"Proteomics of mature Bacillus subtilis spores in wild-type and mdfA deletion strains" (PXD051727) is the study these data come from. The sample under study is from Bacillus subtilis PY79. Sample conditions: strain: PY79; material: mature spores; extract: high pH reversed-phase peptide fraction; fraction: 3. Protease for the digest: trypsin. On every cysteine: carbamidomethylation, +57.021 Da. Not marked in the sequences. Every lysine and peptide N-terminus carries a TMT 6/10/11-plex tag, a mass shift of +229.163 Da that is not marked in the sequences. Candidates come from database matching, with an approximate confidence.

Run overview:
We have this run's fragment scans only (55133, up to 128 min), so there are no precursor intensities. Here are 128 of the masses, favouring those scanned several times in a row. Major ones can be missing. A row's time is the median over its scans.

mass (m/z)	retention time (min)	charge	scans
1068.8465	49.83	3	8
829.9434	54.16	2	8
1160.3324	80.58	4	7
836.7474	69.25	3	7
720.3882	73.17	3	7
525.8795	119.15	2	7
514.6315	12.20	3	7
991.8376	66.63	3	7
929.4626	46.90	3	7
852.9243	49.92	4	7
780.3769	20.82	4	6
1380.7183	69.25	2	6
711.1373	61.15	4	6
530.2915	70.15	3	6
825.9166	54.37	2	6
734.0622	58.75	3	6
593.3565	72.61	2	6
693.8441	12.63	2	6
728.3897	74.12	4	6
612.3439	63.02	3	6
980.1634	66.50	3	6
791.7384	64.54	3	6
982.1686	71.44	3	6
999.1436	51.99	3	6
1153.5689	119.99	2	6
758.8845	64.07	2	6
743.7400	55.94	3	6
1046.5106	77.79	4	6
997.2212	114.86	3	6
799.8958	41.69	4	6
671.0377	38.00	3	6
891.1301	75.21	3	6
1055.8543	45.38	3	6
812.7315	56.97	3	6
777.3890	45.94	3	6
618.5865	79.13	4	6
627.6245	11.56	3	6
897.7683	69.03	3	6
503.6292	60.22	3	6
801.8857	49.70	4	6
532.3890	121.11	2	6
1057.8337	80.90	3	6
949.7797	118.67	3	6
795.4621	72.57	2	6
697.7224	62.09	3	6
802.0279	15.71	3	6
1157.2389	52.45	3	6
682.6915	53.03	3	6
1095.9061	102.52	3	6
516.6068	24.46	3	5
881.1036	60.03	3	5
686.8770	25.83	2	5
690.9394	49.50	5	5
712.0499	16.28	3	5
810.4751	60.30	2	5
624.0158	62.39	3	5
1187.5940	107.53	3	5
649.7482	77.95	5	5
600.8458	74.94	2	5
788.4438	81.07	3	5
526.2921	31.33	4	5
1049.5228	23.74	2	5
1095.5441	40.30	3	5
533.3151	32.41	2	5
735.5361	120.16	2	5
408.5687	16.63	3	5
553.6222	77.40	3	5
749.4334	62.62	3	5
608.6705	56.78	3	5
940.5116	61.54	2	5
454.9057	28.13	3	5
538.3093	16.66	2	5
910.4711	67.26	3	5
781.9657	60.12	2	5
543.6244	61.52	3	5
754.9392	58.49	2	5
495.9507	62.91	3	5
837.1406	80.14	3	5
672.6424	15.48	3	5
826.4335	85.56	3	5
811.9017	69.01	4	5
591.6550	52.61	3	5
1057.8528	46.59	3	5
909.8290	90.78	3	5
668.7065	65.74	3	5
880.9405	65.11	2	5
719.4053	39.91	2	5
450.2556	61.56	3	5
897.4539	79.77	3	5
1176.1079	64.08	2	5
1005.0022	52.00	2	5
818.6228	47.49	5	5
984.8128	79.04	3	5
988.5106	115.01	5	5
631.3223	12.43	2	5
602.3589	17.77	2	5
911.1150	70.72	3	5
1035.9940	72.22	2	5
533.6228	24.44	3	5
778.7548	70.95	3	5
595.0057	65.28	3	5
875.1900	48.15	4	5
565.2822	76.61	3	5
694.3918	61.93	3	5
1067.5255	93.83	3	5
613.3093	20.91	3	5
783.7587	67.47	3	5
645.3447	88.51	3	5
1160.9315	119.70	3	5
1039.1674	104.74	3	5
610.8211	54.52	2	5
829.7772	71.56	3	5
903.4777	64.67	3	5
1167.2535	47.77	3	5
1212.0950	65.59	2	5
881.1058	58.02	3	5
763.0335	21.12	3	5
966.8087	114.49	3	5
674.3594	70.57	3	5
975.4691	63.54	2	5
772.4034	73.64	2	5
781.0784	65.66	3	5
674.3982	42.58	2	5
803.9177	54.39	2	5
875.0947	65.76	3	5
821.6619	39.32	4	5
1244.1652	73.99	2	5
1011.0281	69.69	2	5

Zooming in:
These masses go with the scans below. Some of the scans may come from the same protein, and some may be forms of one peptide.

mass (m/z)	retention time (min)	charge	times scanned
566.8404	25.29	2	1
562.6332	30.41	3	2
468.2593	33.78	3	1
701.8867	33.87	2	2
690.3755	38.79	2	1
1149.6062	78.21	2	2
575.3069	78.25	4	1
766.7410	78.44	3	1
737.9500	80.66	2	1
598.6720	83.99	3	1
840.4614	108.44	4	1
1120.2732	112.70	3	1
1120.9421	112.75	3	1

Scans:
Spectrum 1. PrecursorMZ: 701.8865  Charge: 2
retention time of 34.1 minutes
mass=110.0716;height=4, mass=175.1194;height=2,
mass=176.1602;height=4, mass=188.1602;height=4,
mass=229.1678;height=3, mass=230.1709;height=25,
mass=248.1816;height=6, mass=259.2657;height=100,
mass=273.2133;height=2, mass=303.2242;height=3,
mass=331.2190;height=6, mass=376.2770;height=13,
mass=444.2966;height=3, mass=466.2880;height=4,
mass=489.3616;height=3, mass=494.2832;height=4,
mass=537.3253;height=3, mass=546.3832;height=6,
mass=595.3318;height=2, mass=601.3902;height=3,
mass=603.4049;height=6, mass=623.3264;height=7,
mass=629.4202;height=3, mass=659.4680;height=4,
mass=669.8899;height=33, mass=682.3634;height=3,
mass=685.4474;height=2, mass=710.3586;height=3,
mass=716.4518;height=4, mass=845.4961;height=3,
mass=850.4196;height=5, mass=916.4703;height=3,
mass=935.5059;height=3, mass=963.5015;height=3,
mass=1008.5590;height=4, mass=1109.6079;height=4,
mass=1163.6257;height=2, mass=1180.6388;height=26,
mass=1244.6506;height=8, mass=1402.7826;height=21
Likeliest peptide: TYESM[Oxidation]GIK, probability 90%
Source protein: Spore protein YkvP (ykvP, O31681)
Interpreted peaks:
376.2770 → y1
489.3616 → y2
546.3832 → y3
331.2190 → b1
494.2832 → b2
623.3264 → b3
710.3586 → b4
629.4202 → y4-CH4SO
716.4518 → y5-CH4SO
845.4961 → y6-CH4SO
1008.5590 → y7-CH4SO
850.4196 → b6-CH4SO
963.5015 → b7-CH4SO
303.2242 → a1
466.2880 → a2
595.3318 → a3
682.3634 → a4
669.8899 → prec-CH4SO^2
230.1709 → whole tag

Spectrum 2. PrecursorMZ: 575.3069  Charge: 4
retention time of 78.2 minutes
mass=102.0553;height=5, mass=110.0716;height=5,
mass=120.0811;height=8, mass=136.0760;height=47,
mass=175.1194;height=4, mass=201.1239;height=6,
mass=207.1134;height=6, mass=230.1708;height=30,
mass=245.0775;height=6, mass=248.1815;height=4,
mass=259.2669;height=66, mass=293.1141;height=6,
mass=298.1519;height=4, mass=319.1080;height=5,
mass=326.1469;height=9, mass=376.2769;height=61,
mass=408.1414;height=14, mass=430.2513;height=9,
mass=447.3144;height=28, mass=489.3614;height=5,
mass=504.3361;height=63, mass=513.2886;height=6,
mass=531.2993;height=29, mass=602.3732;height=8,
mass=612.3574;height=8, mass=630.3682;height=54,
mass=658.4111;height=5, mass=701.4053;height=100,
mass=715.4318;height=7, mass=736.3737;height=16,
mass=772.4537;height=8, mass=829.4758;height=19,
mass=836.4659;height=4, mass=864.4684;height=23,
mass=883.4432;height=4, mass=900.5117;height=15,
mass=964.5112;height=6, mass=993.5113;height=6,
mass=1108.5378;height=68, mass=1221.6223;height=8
Likeliest peptide: AETVAYEDLLAGGGM[Oxidation]AGAK, probability 99%
Source protein: Ribosome-binding ATPase YchF (ychF, P37518)
Interpreted peaks:
376.2769 → y1
447.3144 → y2
504.3361 → y3
964.5112 → y9
430.2513 → b2
531.2993 → b3
630.3682 → b4
701.4053 → b5
864.4684 → b6
993.5113 → b7
1108.5378 → b8
1221.6223 → b9
658.4111 → y5-CH4SO
715.4318 → y6-CH4SO
772.4537 → y7-CH4SO
829.4758 → y8-CH4SO
900.5117 → y9-CH4SO
513.2886 → b3-H2O
612.3574 → b4-H2O
602.3732 → a4
201.1239 → TV internal
245.0775 → ED internal
293.1141 → YE internal
319.1080 → GGGM[Oxidation] internal
408.1414 → YED internal
102.0553 → immonium E
136.0760 → immonium Y
230.1708 → whole tag

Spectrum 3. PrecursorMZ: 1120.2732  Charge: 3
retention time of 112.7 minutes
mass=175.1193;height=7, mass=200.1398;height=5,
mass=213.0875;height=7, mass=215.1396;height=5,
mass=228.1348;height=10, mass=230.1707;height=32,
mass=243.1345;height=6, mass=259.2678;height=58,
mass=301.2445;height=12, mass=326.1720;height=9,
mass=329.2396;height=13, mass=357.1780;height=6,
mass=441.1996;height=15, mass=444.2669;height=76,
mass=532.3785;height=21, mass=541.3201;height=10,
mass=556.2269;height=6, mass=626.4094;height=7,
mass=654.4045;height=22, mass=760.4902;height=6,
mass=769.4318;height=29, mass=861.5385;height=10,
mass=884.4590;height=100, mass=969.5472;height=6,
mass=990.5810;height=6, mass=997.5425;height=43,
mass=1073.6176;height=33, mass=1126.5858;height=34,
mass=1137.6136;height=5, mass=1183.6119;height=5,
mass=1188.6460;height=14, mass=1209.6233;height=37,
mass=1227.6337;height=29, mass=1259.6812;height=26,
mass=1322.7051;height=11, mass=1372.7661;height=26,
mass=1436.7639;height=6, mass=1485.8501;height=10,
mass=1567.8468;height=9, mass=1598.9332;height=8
Likeliest peptide: VDPIDDIETINLELILADM[Oxidation]ETVEKR, probability 99%
Source protein: Ribosome-binding ATPase YchF (ychF, P37518)
Interpreted peaks:
175.1193 → y1
532.3785 → y2
760.4902 → y4
861.5385 → y5
990.5810 → y6
1137.6136 → y7
1436.7639 → y10
329.2396 → b1
444.2669 → b2
541.3201 → b3
654.4045 → b4
769.4318 → b5
884.4590 → b6
997.5425 → b7
1126.5858 → b8
1227.6337 → b9
1567.8468 → b12
1073.6176 → y7-CH4SO
1188.6460 → y8-CH4SO
1259.6812 → y9-CH4SO
1372.7661 → y10-CH4SO
1485.8501 → y11-CH4SO
1598.9332 → y12-CH4SO
1209.6233 → b9-H2O
1322.7051 → b10-H2O
301.2445 → a1
626.4094 → a4
969.5472 → a7
200.1398 → IN-CO internal
213.0875 → DP internal
215.1396 → TI internal
228.1348 → IN internal
243.1345 → IE internal
326.1720 → DPI internal
357.1780 → NLE internal
441.1996 → DPID internal
230.1707 → whole tag

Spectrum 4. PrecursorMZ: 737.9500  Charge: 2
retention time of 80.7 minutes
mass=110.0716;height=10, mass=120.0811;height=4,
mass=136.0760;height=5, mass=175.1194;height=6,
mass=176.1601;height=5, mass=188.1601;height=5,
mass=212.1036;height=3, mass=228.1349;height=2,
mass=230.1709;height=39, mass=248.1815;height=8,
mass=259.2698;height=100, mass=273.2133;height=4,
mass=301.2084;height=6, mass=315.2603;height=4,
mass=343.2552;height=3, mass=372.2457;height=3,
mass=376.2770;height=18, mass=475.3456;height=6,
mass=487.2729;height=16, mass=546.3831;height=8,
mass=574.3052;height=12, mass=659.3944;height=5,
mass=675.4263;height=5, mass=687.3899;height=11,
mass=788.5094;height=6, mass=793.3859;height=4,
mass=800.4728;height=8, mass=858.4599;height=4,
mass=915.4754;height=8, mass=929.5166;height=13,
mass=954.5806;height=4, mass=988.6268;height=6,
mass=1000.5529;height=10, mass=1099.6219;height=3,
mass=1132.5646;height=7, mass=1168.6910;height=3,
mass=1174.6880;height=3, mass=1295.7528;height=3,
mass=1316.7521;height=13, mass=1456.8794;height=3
Likeliest peptide: AADSILEAVK, probability 99%
Source protein: Uncharacterized UDP-glucosyltransferase YojK (yojK, O31853)
Interpreted peaks:
376.2770 → y1
475.3456 → y2
546.3831 → y3
675.4263 → y4
788.5094 → y5
988.6268 → y7
1174.6880 → y9
301.2084 → b1
372.2457 → b2
487.2729 → b3
574.3052 → b4
687.3899 → b5
800.4728 → b6
929.5166 → b7
1000.5529 → b8
1099.6219 → b9
273.2133 → a1
659.3944 → a5
230.1709 → whole tag

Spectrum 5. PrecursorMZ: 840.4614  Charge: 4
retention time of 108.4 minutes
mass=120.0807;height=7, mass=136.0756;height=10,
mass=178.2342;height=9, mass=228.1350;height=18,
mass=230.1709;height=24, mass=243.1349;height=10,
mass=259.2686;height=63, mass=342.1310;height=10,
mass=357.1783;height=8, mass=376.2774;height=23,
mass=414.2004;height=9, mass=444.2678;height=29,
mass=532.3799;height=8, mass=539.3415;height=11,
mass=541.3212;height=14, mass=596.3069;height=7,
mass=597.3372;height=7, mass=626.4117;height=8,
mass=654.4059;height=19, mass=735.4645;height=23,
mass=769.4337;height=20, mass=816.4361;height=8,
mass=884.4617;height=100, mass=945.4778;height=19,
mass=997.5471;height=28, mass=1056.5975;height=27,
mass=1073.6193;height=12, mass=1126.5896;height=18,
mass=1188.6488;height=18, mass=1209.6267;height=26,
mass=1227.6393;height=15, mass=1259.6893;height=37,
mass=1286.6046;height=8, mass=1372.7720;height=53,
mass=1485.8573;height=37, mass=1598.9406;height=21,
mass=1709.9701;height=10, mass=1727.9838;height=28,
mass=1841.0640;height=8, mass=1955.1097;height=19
The same neutral mass as scan 3, in a different charge state, but 4 min earlier. Shared peaks include that scan's b3, b4, b5, b6, b7, b8, b9 and y2.
Likeliest peptide: VDPIDDIETINLELILADM[Oxidation]ETVEKR, probability 90%
Source protein: Ribosome-binding ATPase YchF (ychF, P37518)
Interpreted peaks:
532.3799 → y2
444.2678 → b2
541.3212 → b3
654.4059 → b4
769.4337 → b5
884.4617 → b6
997.5471 → b7
1126.5896 → b8
1227.6393 → b9
1073.6193 → y7-CH4SO
1188.6488 → y8-CH4SO
1259.6893 → y9-CH4SO
1372.7720 → y10-CH4SO
1485.8573 → y11-CH4SO
1598.9406 → y12-CH4SO
1727.9838 → y13-CH4SO
1841.0640 → y14-CH4SO
1955.1097 → y15-CH4SO
1209.6267 → b9-H2O
626.4117 → a4
357.1783 → NLE internal
230.1709 → whole tag

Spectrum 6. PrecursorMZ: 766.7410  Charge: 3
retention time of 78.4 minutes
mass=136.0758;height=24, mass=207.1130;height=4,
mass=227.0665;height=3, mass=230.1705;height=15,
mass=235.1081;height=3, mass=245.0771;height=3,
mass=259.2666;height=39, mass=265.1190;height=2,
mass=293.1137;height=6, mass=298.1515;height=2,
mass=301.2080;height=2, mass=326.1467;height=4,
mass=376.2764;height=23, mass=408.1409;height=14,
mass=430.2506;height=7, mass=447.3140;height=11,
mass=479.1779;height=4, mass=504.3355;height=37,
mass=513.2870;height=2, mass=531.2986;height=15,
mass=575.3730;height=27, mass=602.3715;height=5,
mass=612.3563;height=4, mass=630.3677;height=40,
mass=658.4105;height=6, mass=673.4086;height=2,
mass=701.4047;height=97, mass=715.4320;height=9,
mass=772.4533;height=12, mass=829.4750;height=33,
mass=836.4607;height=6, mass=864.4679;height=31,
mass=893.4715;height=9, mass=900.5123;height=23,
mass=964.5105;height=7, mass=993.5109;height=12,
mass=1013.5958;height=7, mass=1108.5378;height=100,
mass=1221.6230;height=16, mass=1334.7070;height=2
The same neutral mass as scan 2, at another charge and at about the same time. Recurring here: that scan's b6, b7, b8, b9, y1, y2, y3 and y9.
Likeliest peptide: AETVAYEDLLAGGGM[Oxidation]AGAK, probability 99%
Source protein: Ribosome-binding ATPase YchF (ychF, P37518)
Interpreted peaks:
376.2764 → y1
447.3140 → y2
504.3355 → y3
575.3730 → y4
893.4715 → y8
964.5105 → y9
301.2080 → b1
430.2506 → b2
531.2986 → b3
630.3677 → b4
701.4047 → b5
864.4679 → b6
993.5109 → b7
1108.5378 → b8
1221.6230 → b9
1334.7070 → b10
658.4105 → y5-CH4SO
715.4320 → y6-CH4SO
772.4533 → y7-CH4SO
829.4750 → y8-CH4SO
900.5123 → y9-CH4SO
1013.5958 → y10-CH4SO
513.2870 → b3-H2O
612.3563 → b4-H2O
602.3715 → a4
673.4086 → a5
207.1130 → AY-CO internal
227.0665 → ED-H2O internal
235.1081 → AY internal
245.0771 → ED internal
265.1190 → YE-CO internal
293.1137 → YE internal
408.1409 → YED internal
479.1779 → AYED internal
136.0758 → immonium Y
230.1705 → whole tag

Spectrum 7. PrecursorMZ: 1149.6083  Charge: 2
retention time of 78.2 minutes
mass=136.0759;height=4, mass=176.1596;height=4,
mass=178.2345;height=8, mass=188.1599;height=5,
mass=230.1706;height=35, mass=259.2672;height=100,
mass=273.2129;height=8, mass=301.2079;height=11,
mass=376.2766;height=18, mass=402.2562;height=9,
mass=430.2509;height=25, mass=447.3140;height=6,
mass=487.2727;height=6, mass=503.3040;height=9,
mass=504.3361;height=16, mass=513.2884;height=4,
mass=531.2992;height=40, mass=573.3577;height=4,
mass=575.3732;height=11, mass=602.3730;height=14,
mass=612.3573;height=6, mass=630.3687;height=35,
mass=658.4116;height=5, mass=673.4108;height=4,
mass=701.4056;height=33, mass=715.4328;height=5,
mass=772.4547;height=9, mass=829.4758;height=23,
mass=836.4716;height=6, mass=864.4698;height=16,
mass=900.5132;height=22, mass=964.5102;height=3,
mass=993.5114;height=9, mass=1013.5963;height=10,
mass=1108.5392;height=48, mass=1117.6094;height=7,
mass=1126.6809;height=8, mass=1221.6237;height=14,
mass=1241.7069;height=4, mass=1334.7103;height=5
Same neutral mass as scan 6, at another charge and at about the same time. Shared peaks include scan 6's b8, b9, b10, y1, y2, y3, y4 and y9.
Likeliest peptide: AETVAYEDLLAGGGM[Oxidation]AGAK, probability 99%
Source protein: Ribosome-binding ATPase YchF (ychF, P37518)
Interpreted peaks:
376.2766 → y1
447.3140 → y2
504.3361 → y3
575.3732 → y4
964.5102 → y9
301.2079 → b1
430.2509 → b2
531.2992 → b3
630.3687 → b4
701.4056 → b5
864.4698 → b6
993.5114 → b7
1108.5392 → b8
1221.6237 → b9
1334.7103 → b10
658.4116 → y5-CH4SO
715.4328 → y6-CH4SO
772.4547 → y7-CH4SO
829.4758 → y8-CH4SO
900.5132 → y9-CH4SO
1013.5963 → y10-CH4SO
1126.6809 → y11-CH4SO
1241.7069 → y12-CH4SO
513.2884 → b3-H2O
612.3573 → b4-H2O
273.2129 → a1
402.2562 → a2
503.3040 → a3
602.3730 → a4
673.4108 → a5
836.4716 → a6
1117.6094 → prec-CH4SO^2
136.0759 → immonium Y
230.1706 → whole tag

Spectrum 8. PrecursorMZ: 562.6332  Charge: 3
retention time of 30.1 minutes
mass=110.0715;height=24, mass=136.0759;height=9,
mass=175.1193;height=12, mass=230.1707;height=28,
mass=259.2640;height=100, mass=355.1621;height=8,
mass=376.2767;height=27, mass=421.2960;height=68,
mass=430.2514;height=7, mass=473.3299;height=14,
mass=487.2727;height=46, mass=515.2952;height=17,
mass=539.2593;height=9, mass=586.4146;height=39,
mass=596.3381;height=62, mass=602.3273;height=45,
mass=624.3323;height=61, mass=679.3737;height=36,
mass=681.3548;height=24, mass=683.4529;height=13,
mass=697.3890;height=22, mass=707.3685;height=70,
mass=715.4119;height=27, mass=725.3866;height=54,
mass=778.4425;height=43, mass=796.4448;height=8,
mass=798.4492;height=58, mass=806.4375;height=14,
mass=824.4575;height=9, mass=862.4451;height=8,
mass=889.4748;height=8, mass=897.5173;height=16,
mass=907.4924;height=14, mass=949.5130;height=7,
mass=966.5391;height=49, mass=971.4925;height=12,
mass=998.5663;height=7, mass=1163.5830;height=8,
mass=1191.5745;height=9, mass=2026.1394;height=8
Likeliest peptide: EAGHTVM[Oxidation]ISGPVSR, probability 99%
Source protein: Spore protein YkvP (ykvP, O31681)
Interpreted peaks:
175.1193 → y1
515.2952 → y5
602.3273 → y6
715.4119 → y7
862.4451 → y8
430.2514 → b2
487.2727 → b3
624.3323 → b4
725.3866 → b5
971.4925 → b7
798.4492 → y8-CH4SO
897.5173 → y9-CH4SO
998.5663 → y10-CH4SO
707.3685 → b5-H2O
806.4375 → b6-H2O
907.4924 → b7-CH4SO
596.3381 → a4
697.3890 → a5
110.0715 → immonium H
230.1707 → whole tag

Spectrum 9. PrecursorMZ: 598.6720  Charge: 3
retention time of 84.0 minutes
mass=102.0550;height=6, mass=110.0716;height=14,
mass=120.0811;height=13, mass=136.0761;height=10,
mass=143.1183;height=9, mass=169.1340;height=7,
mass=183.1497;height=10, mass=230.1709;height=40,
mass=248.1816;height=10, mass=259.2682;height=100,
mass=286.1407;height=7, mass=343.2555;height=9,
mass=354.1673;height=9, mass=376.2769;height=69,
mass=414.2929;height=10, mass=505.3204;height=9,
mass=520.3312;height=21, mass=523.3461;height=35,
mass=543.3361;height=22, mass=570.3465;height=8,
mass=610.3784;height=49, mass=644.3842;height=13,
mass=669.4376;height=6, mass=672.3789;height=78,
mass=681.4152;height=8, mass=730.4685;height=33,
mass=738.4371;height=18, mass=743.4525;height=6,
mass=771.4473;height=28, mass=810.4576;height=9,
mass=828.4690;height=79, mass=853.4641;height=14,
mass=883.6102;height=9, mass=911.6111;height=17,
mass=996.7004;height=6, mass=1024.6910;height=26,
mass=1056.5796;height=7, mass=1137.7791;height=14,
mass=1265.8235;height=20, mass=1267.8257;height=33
Likeliest peptide: LAEEVGLDGASFK, probability 99%
Source protein: Uncharacterized protein YwbO (ywbO, P39598)
Interpreted peaks:
376.2769 → y1
523.3461 → y2
610.3784 → y3
681.4152 → y4
738.4371 → y5
853.4641 → y6
343.2555 → b1
414.2929 → b2
543.3361 → b3
672.3789 → b4
771.4473 → b5
828.4690 → b6
1056.5796 → b8
810.4576 → b6-H2O
644.3842 → a4
743.4525 → a5
286.1407 → EVG internal
102.0550 → immonium E
120.0811 → immonium F
230.1709 → whole tag

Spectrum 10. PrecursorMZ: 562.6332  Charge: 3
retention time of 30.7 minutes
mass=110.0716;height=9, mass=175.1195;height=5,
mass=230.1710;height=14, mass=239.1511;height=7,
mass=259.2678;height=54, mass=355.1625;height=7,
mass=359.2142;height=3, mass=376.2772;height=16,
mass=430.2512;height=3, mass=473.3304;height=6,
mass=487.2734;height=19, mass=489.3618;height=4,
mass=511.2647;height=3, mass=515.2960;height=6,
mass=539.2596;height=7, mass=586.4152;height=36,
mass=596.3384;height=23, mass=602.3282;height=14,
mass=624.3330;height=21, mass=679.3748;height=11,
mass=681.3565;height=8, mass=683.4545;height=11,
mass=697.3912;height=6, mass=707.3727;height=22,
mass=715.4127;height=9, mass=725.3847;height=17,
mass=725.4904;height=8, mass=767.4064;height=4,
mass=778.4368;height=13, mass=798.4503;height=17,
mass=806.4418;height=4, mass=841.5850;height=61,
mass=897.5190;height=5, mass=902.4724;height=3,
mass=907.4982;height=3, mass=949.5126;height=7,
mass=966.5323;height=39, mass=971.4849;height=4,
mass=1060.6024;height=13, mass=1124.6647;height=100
Same precursor as scan 8. The peaks in common include scan 8's b3, b4, b5, b7, y1, y5, y6 and y7.
Likeliest peptide: EAGHTVM[Oxidation]ISGPVSR, probability 99%
Source protein: Spore protein YkvP (ykvP, O31681)
Interpreted peaks:
175.1195 → y1
515.2960 → y5
602.3282 → y6
715.4127 → y7
359.2142 → b1
430.2512 → b2
487.2734 → b3
624.3330 → b4
725.3847 → b5
971.4849 → b7
798.4503 → y8-CH4SO
897.5190 → y9-CH4SO
707.3727 → b5-H2O
806.4418 → b6-H2O
596.3384 → a4
110.0716 → immonium H
230.1710 → whole tag

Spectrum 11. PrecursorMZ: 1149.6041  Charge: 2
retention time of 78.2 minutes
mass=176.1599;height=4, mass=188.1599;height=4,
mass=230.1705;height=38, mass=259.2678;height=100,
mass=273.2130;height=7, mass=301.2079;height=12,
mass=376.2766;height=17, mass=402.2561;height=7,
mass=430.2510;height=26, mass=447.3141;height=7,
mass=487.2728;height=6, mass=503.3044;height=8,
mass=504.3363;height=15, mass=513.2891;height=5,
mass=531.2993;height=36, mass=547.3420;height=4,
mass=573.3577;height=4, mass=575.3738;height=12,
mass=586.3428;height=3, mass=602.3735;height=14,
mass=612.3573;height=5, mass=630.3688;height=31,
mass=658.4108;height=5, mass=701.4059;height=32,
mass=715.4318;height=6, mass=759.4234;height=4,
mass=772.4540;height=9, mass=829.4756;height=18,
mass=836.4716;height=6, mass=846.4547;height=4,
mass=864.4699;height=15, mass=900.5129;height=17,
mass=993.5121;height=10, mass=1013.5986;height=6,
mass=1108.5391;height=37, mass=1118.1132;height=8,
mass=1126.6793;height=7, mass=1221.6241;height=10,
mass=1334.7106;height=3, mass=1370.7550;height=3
The same neutral mass as scan 2, in a different charge state and at about the same time. The peaks in common include that scan's b5, b6, b7, b8, b9, y1, y2 and y3.
Likeliest peptide: AETVAYEDLLAGGGM[Oxidation]AGAK, probability 99%
Source protein: Ribosome-binding ATPase YchF (ychF, P37518)
Interpreted peaks:
376.2766 → y1
447.3141 → y2
504.3363 → y3
575.3738 → y4
301.2079 → b1
430.2510 → b2
531.2993 → b3
630.3688 → b4
701.4059 → b5
864.4699 → b6
993.5121 → b7
1108.5391 → b8
1221.6241 → b9
1334.7106 → b10
658.4108 → y5-CH4SO
715.4318 → y6-CH4SO
772.4540 → y7-CH4SO
829.4756 → y8-CH4SO
900.5129 → y9-CH4SO
1013.5986 → y10-CH4SO
1126.6793 → y11-CH4SO
1370.7550 → y13-CH4SO
513.2891 → b3-H2O
612.3573 → b4-H2O
846.4547 → b6-H2O
273.2130 → a1
402.2561 → a2
503.3044 → a3
602.3735 → a4
836.4716 → a6
230.1705 → whole tag

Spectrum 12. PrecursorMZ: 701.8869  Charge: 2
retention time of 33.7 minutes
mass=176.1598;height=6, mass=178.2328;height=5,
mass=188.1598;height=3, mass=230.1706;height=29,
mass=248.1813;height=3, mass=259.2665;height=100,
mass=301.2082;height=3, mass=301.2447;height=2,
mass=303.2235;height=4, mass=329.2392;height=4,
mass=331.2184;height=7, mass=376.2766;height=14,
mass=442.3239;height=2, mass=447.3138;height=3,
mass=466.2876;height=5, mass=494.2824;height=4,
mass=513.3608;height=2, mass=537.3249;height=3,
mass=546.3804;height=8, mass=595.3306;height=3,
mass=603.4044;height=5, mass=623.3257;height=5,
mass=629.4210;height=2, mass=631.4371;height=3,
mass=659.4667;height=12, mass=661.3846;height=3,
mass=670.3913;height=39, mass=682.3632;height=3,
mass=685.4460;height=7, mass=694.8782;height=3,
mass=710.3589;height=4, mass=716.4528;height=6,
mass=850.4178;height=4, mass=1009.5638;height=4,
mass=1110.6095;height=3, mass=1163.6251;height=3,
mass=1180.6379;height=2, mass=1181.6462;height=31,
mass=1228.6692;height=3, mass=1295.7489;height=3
The same precursor as scan 1 and at about the same time. Shared peaks include that scan's b1, b2, b3, b4, y1 and y3.
Likeliest peptide: TYESM[Oxidation]GIK, probability 99%
Source protein: Spore protein YkvP (ykvP, O31681)
Interpreted peaks:
376.2766 → y1
546.3804 → y3
331.2184 → b1
494.2824 → b2
623.3257 → b3
710.3589 → b4
629.4210 → y4-CH4SO
716.4528 → y5-CH4SO
850.4178 → b6-CH4SO
303.2235 → a1
466.2876 → a2
595.3306 → a3
682.3632 → a4
230.1706 → whole tag

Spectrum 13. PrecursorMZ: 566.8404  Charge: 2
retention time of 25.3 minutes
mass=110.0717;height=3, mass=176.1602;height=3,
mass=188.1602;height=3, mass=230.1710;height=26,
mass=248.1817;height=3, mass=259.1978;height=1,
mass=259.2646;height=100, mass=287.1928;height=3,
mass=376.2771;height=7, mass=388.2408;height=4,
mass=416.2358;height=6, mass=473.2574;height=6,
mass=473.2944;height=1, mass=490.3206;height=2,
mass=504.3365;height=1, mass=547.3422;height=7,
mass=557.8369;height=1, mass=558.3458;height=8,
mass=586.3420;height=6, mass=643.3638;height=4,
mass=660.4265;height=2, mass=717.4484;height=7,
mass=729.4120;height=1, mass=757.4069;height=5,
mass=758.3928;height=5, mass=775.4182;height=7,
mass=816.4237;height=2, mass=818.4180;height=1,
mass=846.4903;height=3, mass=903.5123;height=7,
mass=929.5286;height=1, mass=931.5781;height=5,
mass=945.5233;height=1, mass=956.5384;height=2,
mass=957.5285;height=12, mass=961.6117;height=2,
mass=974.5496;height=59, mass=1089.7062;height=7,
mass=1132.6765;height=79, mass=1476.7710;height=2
Likeliest peptide: GEGLGNK, probability 99%
Source protein: Ribosome-binding ATPase YchF (ychF, P37518)
Interpreted peaks:
376.2771 → y1
490.3206 → y2
547.3422 → y3
660.4265 → y4
717.4484 → y5
846.4903 → y6
287.1928 → b1
416.2358 → b2
473.2574 → b3
586.3420 → b4
643.3638 → b5
757.4069 → b6
473.2944 → y2-NH3
259.1978 → a1
388.2408 → a2
558.3458 → a4
729.4120 → a6
557.8369 → prec-H2O^2
1132.6765 → prec
230.1710 → whole tag

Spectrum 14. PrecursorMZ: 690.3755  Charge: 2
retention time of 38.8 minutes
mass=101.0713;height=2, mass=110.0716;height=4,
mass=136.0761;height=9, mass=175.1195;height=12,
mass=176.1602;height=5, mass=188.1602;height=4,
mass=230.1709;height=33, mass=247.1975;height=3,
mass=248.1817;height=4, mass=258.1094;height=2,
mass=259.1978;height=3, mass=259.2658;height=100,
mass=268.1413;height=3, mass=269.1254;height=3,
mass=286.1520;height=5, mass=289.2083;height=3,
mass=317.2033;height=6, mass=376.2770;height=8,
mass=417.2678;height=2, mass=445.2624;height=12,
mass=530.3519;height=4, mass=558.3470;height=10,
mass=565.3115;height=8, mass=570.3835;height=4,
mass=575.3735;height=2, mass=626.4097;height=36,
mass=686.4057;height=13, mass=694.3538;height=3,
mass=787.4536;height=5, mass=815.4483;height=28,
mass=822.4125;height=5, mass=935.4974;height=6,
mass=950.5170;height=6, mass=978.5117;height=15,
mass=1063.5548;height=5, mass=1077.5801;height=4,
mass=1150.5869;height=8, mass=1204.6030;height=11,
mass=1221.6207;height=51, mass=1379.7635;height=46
Likeliest peptide: SQLQEYVQR, probability 99%
Source protein: Ribonuclease 3 (rnc, P51833)
Interpreted peaks:
175.1195 → y1
565.3115 → y4
694.3538 → y5
822.4125 → y6
935.4974 → y7
1063.5548 → y8
317.2033 → b1
445.2624 → b2
558.3470 → b3
686.4057 → b4
815.4483 → b5
978.5117 → b6
1077.5801 → b7
286.1520 → y2-NH3
289.2083 → a1
417.2678 → a2
530.3519 → a3
787.4536 → a5
950.5170 → a6
101.0713 → immonium Q
136.0761 → immonium Y
230.1709 → whole tag

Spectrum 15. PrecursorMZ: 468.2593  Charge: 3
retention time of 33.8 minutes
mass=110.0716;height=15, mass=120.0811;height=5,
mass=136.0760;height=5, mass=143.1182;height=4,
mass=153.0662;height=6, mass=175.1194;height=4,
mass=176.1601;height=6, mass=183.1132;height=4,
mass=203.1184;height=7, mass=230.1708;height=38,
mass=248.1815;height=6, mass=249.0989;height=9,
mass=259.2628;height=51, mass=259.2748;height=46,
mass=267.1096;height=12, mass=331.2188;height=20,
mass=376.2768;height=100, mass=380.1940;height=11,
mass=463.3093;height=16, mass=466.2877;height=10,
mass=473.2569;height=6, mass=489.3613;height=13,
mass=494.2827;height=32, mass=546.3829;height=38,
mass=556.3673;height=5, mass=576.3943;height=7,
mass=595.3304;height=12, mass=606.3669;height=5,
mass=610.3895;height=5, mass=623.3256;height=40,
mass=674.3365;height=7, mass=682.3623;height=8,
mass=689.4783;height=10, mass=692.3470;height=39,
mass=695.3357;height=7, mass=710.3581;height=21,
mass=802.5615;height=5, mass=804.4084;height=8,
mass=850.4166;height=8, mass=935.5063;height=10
Same neutral mass as scan 1, in a different charge state and at about the same time. Shared peaks include that scan's b1, b2, b3, b4, y1, y2 and y3.
Likeliest peptide: TYESM[Oxidation]GIK, probability 99%
Source protein: Spore protein YkvP (ykvP, O31681)
Interpreted peaks:
376.2768 → y1
489.3613 → y2
546.3829 → y3
331.2188 → b1
494.2827 → b2
623.3256 → b3
710.3581 → b4
692.3470 → b4-H2O
850.4166 → b6-CH4SO
466.2877 → a2
595.3304 → a3
682.3623 → a4
136.0760 → immonium Y
230.1708 → whole tag

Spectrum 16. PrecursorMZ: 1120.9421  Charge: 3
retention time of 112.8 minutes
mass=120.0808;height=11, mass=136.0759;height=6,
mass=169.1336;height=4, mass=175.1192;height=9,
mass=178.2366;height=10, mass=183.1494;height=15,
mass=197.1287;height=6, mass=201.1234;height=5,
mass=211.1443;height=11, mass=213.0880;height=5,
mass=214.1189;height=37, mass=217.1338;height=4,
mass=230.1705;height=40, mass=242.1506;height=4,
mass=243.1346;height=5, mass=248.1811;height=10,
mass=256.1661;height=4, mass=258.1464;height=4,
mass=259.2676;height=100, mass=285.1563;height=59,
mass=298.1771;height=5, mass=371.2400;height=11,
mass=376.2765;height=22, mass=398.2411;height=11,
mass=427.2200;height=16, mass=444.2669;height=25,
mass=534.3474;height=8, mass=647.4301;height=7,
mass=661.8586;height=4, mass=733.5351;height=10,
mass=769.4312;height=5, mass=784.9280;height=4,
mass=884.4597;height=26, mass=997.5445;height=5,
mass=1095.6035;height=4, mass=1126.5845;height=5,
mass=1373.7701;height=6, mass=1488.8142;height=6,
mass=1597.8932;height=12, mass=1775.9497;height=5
Likeliest peptide: VDPIDDIETINLELILADM[Oxidation]ETVEKR at M+2, probability 85%; VDPIDDIETIN[Deamidated]LELILADM[Oxidation]ETVEKR at M+1, probability 5%
Source protein: Ribosome-binding ATPase YchF (ychF, P37518)
Interpreted peaks for the leading candidate:
175.1192 → y1
444.2669 → b2
769.4312 → b5
884.4597 → b6
997.5445 → b7
1126.5845 → b8
230.1705 → whole tag

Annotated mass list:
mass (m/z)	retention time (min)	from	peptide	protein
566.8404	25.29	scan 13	GEGLGNK	ychF
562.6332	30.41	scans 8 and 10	EAGHTVM[Oxidation]ISGPVSR	ykvP
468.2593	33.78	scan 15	TYESM[Oxidation]GIK	ykvP
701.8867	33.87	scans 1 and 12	TYESM[Oxidation]GIK	ykvP
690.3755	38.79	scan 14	SQLQEYVQR	rnc
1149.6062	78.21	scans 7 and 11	AETVAYEDLLAGGGM[Oxidation]AGAK	ychF
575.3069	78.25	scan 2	AETVAYEDLLAGGGM[Oxidation]AGAK	ychF
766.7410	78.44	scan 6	AETVAYEDLLAGGGM[Oxidation]AGAK	ychF
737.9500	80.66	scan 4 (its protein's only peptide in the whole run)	AADSILEAVK	yojK (rests on one peptide)
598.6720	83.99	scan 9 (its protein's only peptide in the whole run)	LAEEVGLDGASFK	ywbO (rests on one peptide)
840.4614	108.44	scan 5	VDPIDDIETINLELILADM[Oxidation]ETVEKR	ychF
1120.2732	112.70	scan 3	VDPIDDIETINLELILADM[Oxidation]ETVEKR	ychF
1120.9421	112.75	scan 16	VDPIDDIETINLELILADM[Oxidation]ETVEKR at M+2	ychF

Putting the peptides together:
- Scans 1, 8, 10, 12 and 15: 2 peptides of Spore protein YkvP (ykvP, O31681). These scans cover residues 22-35 and 115-122 of its 399 residues.
- Scans 2, 3, 5, 6, 7, 11, 13 and 16: 3 peptides of Ribosome-binding ATPase YchF (ychF, P37518). These scans cover residues 83-89, 119-143 and 322-340 of its 366 residues.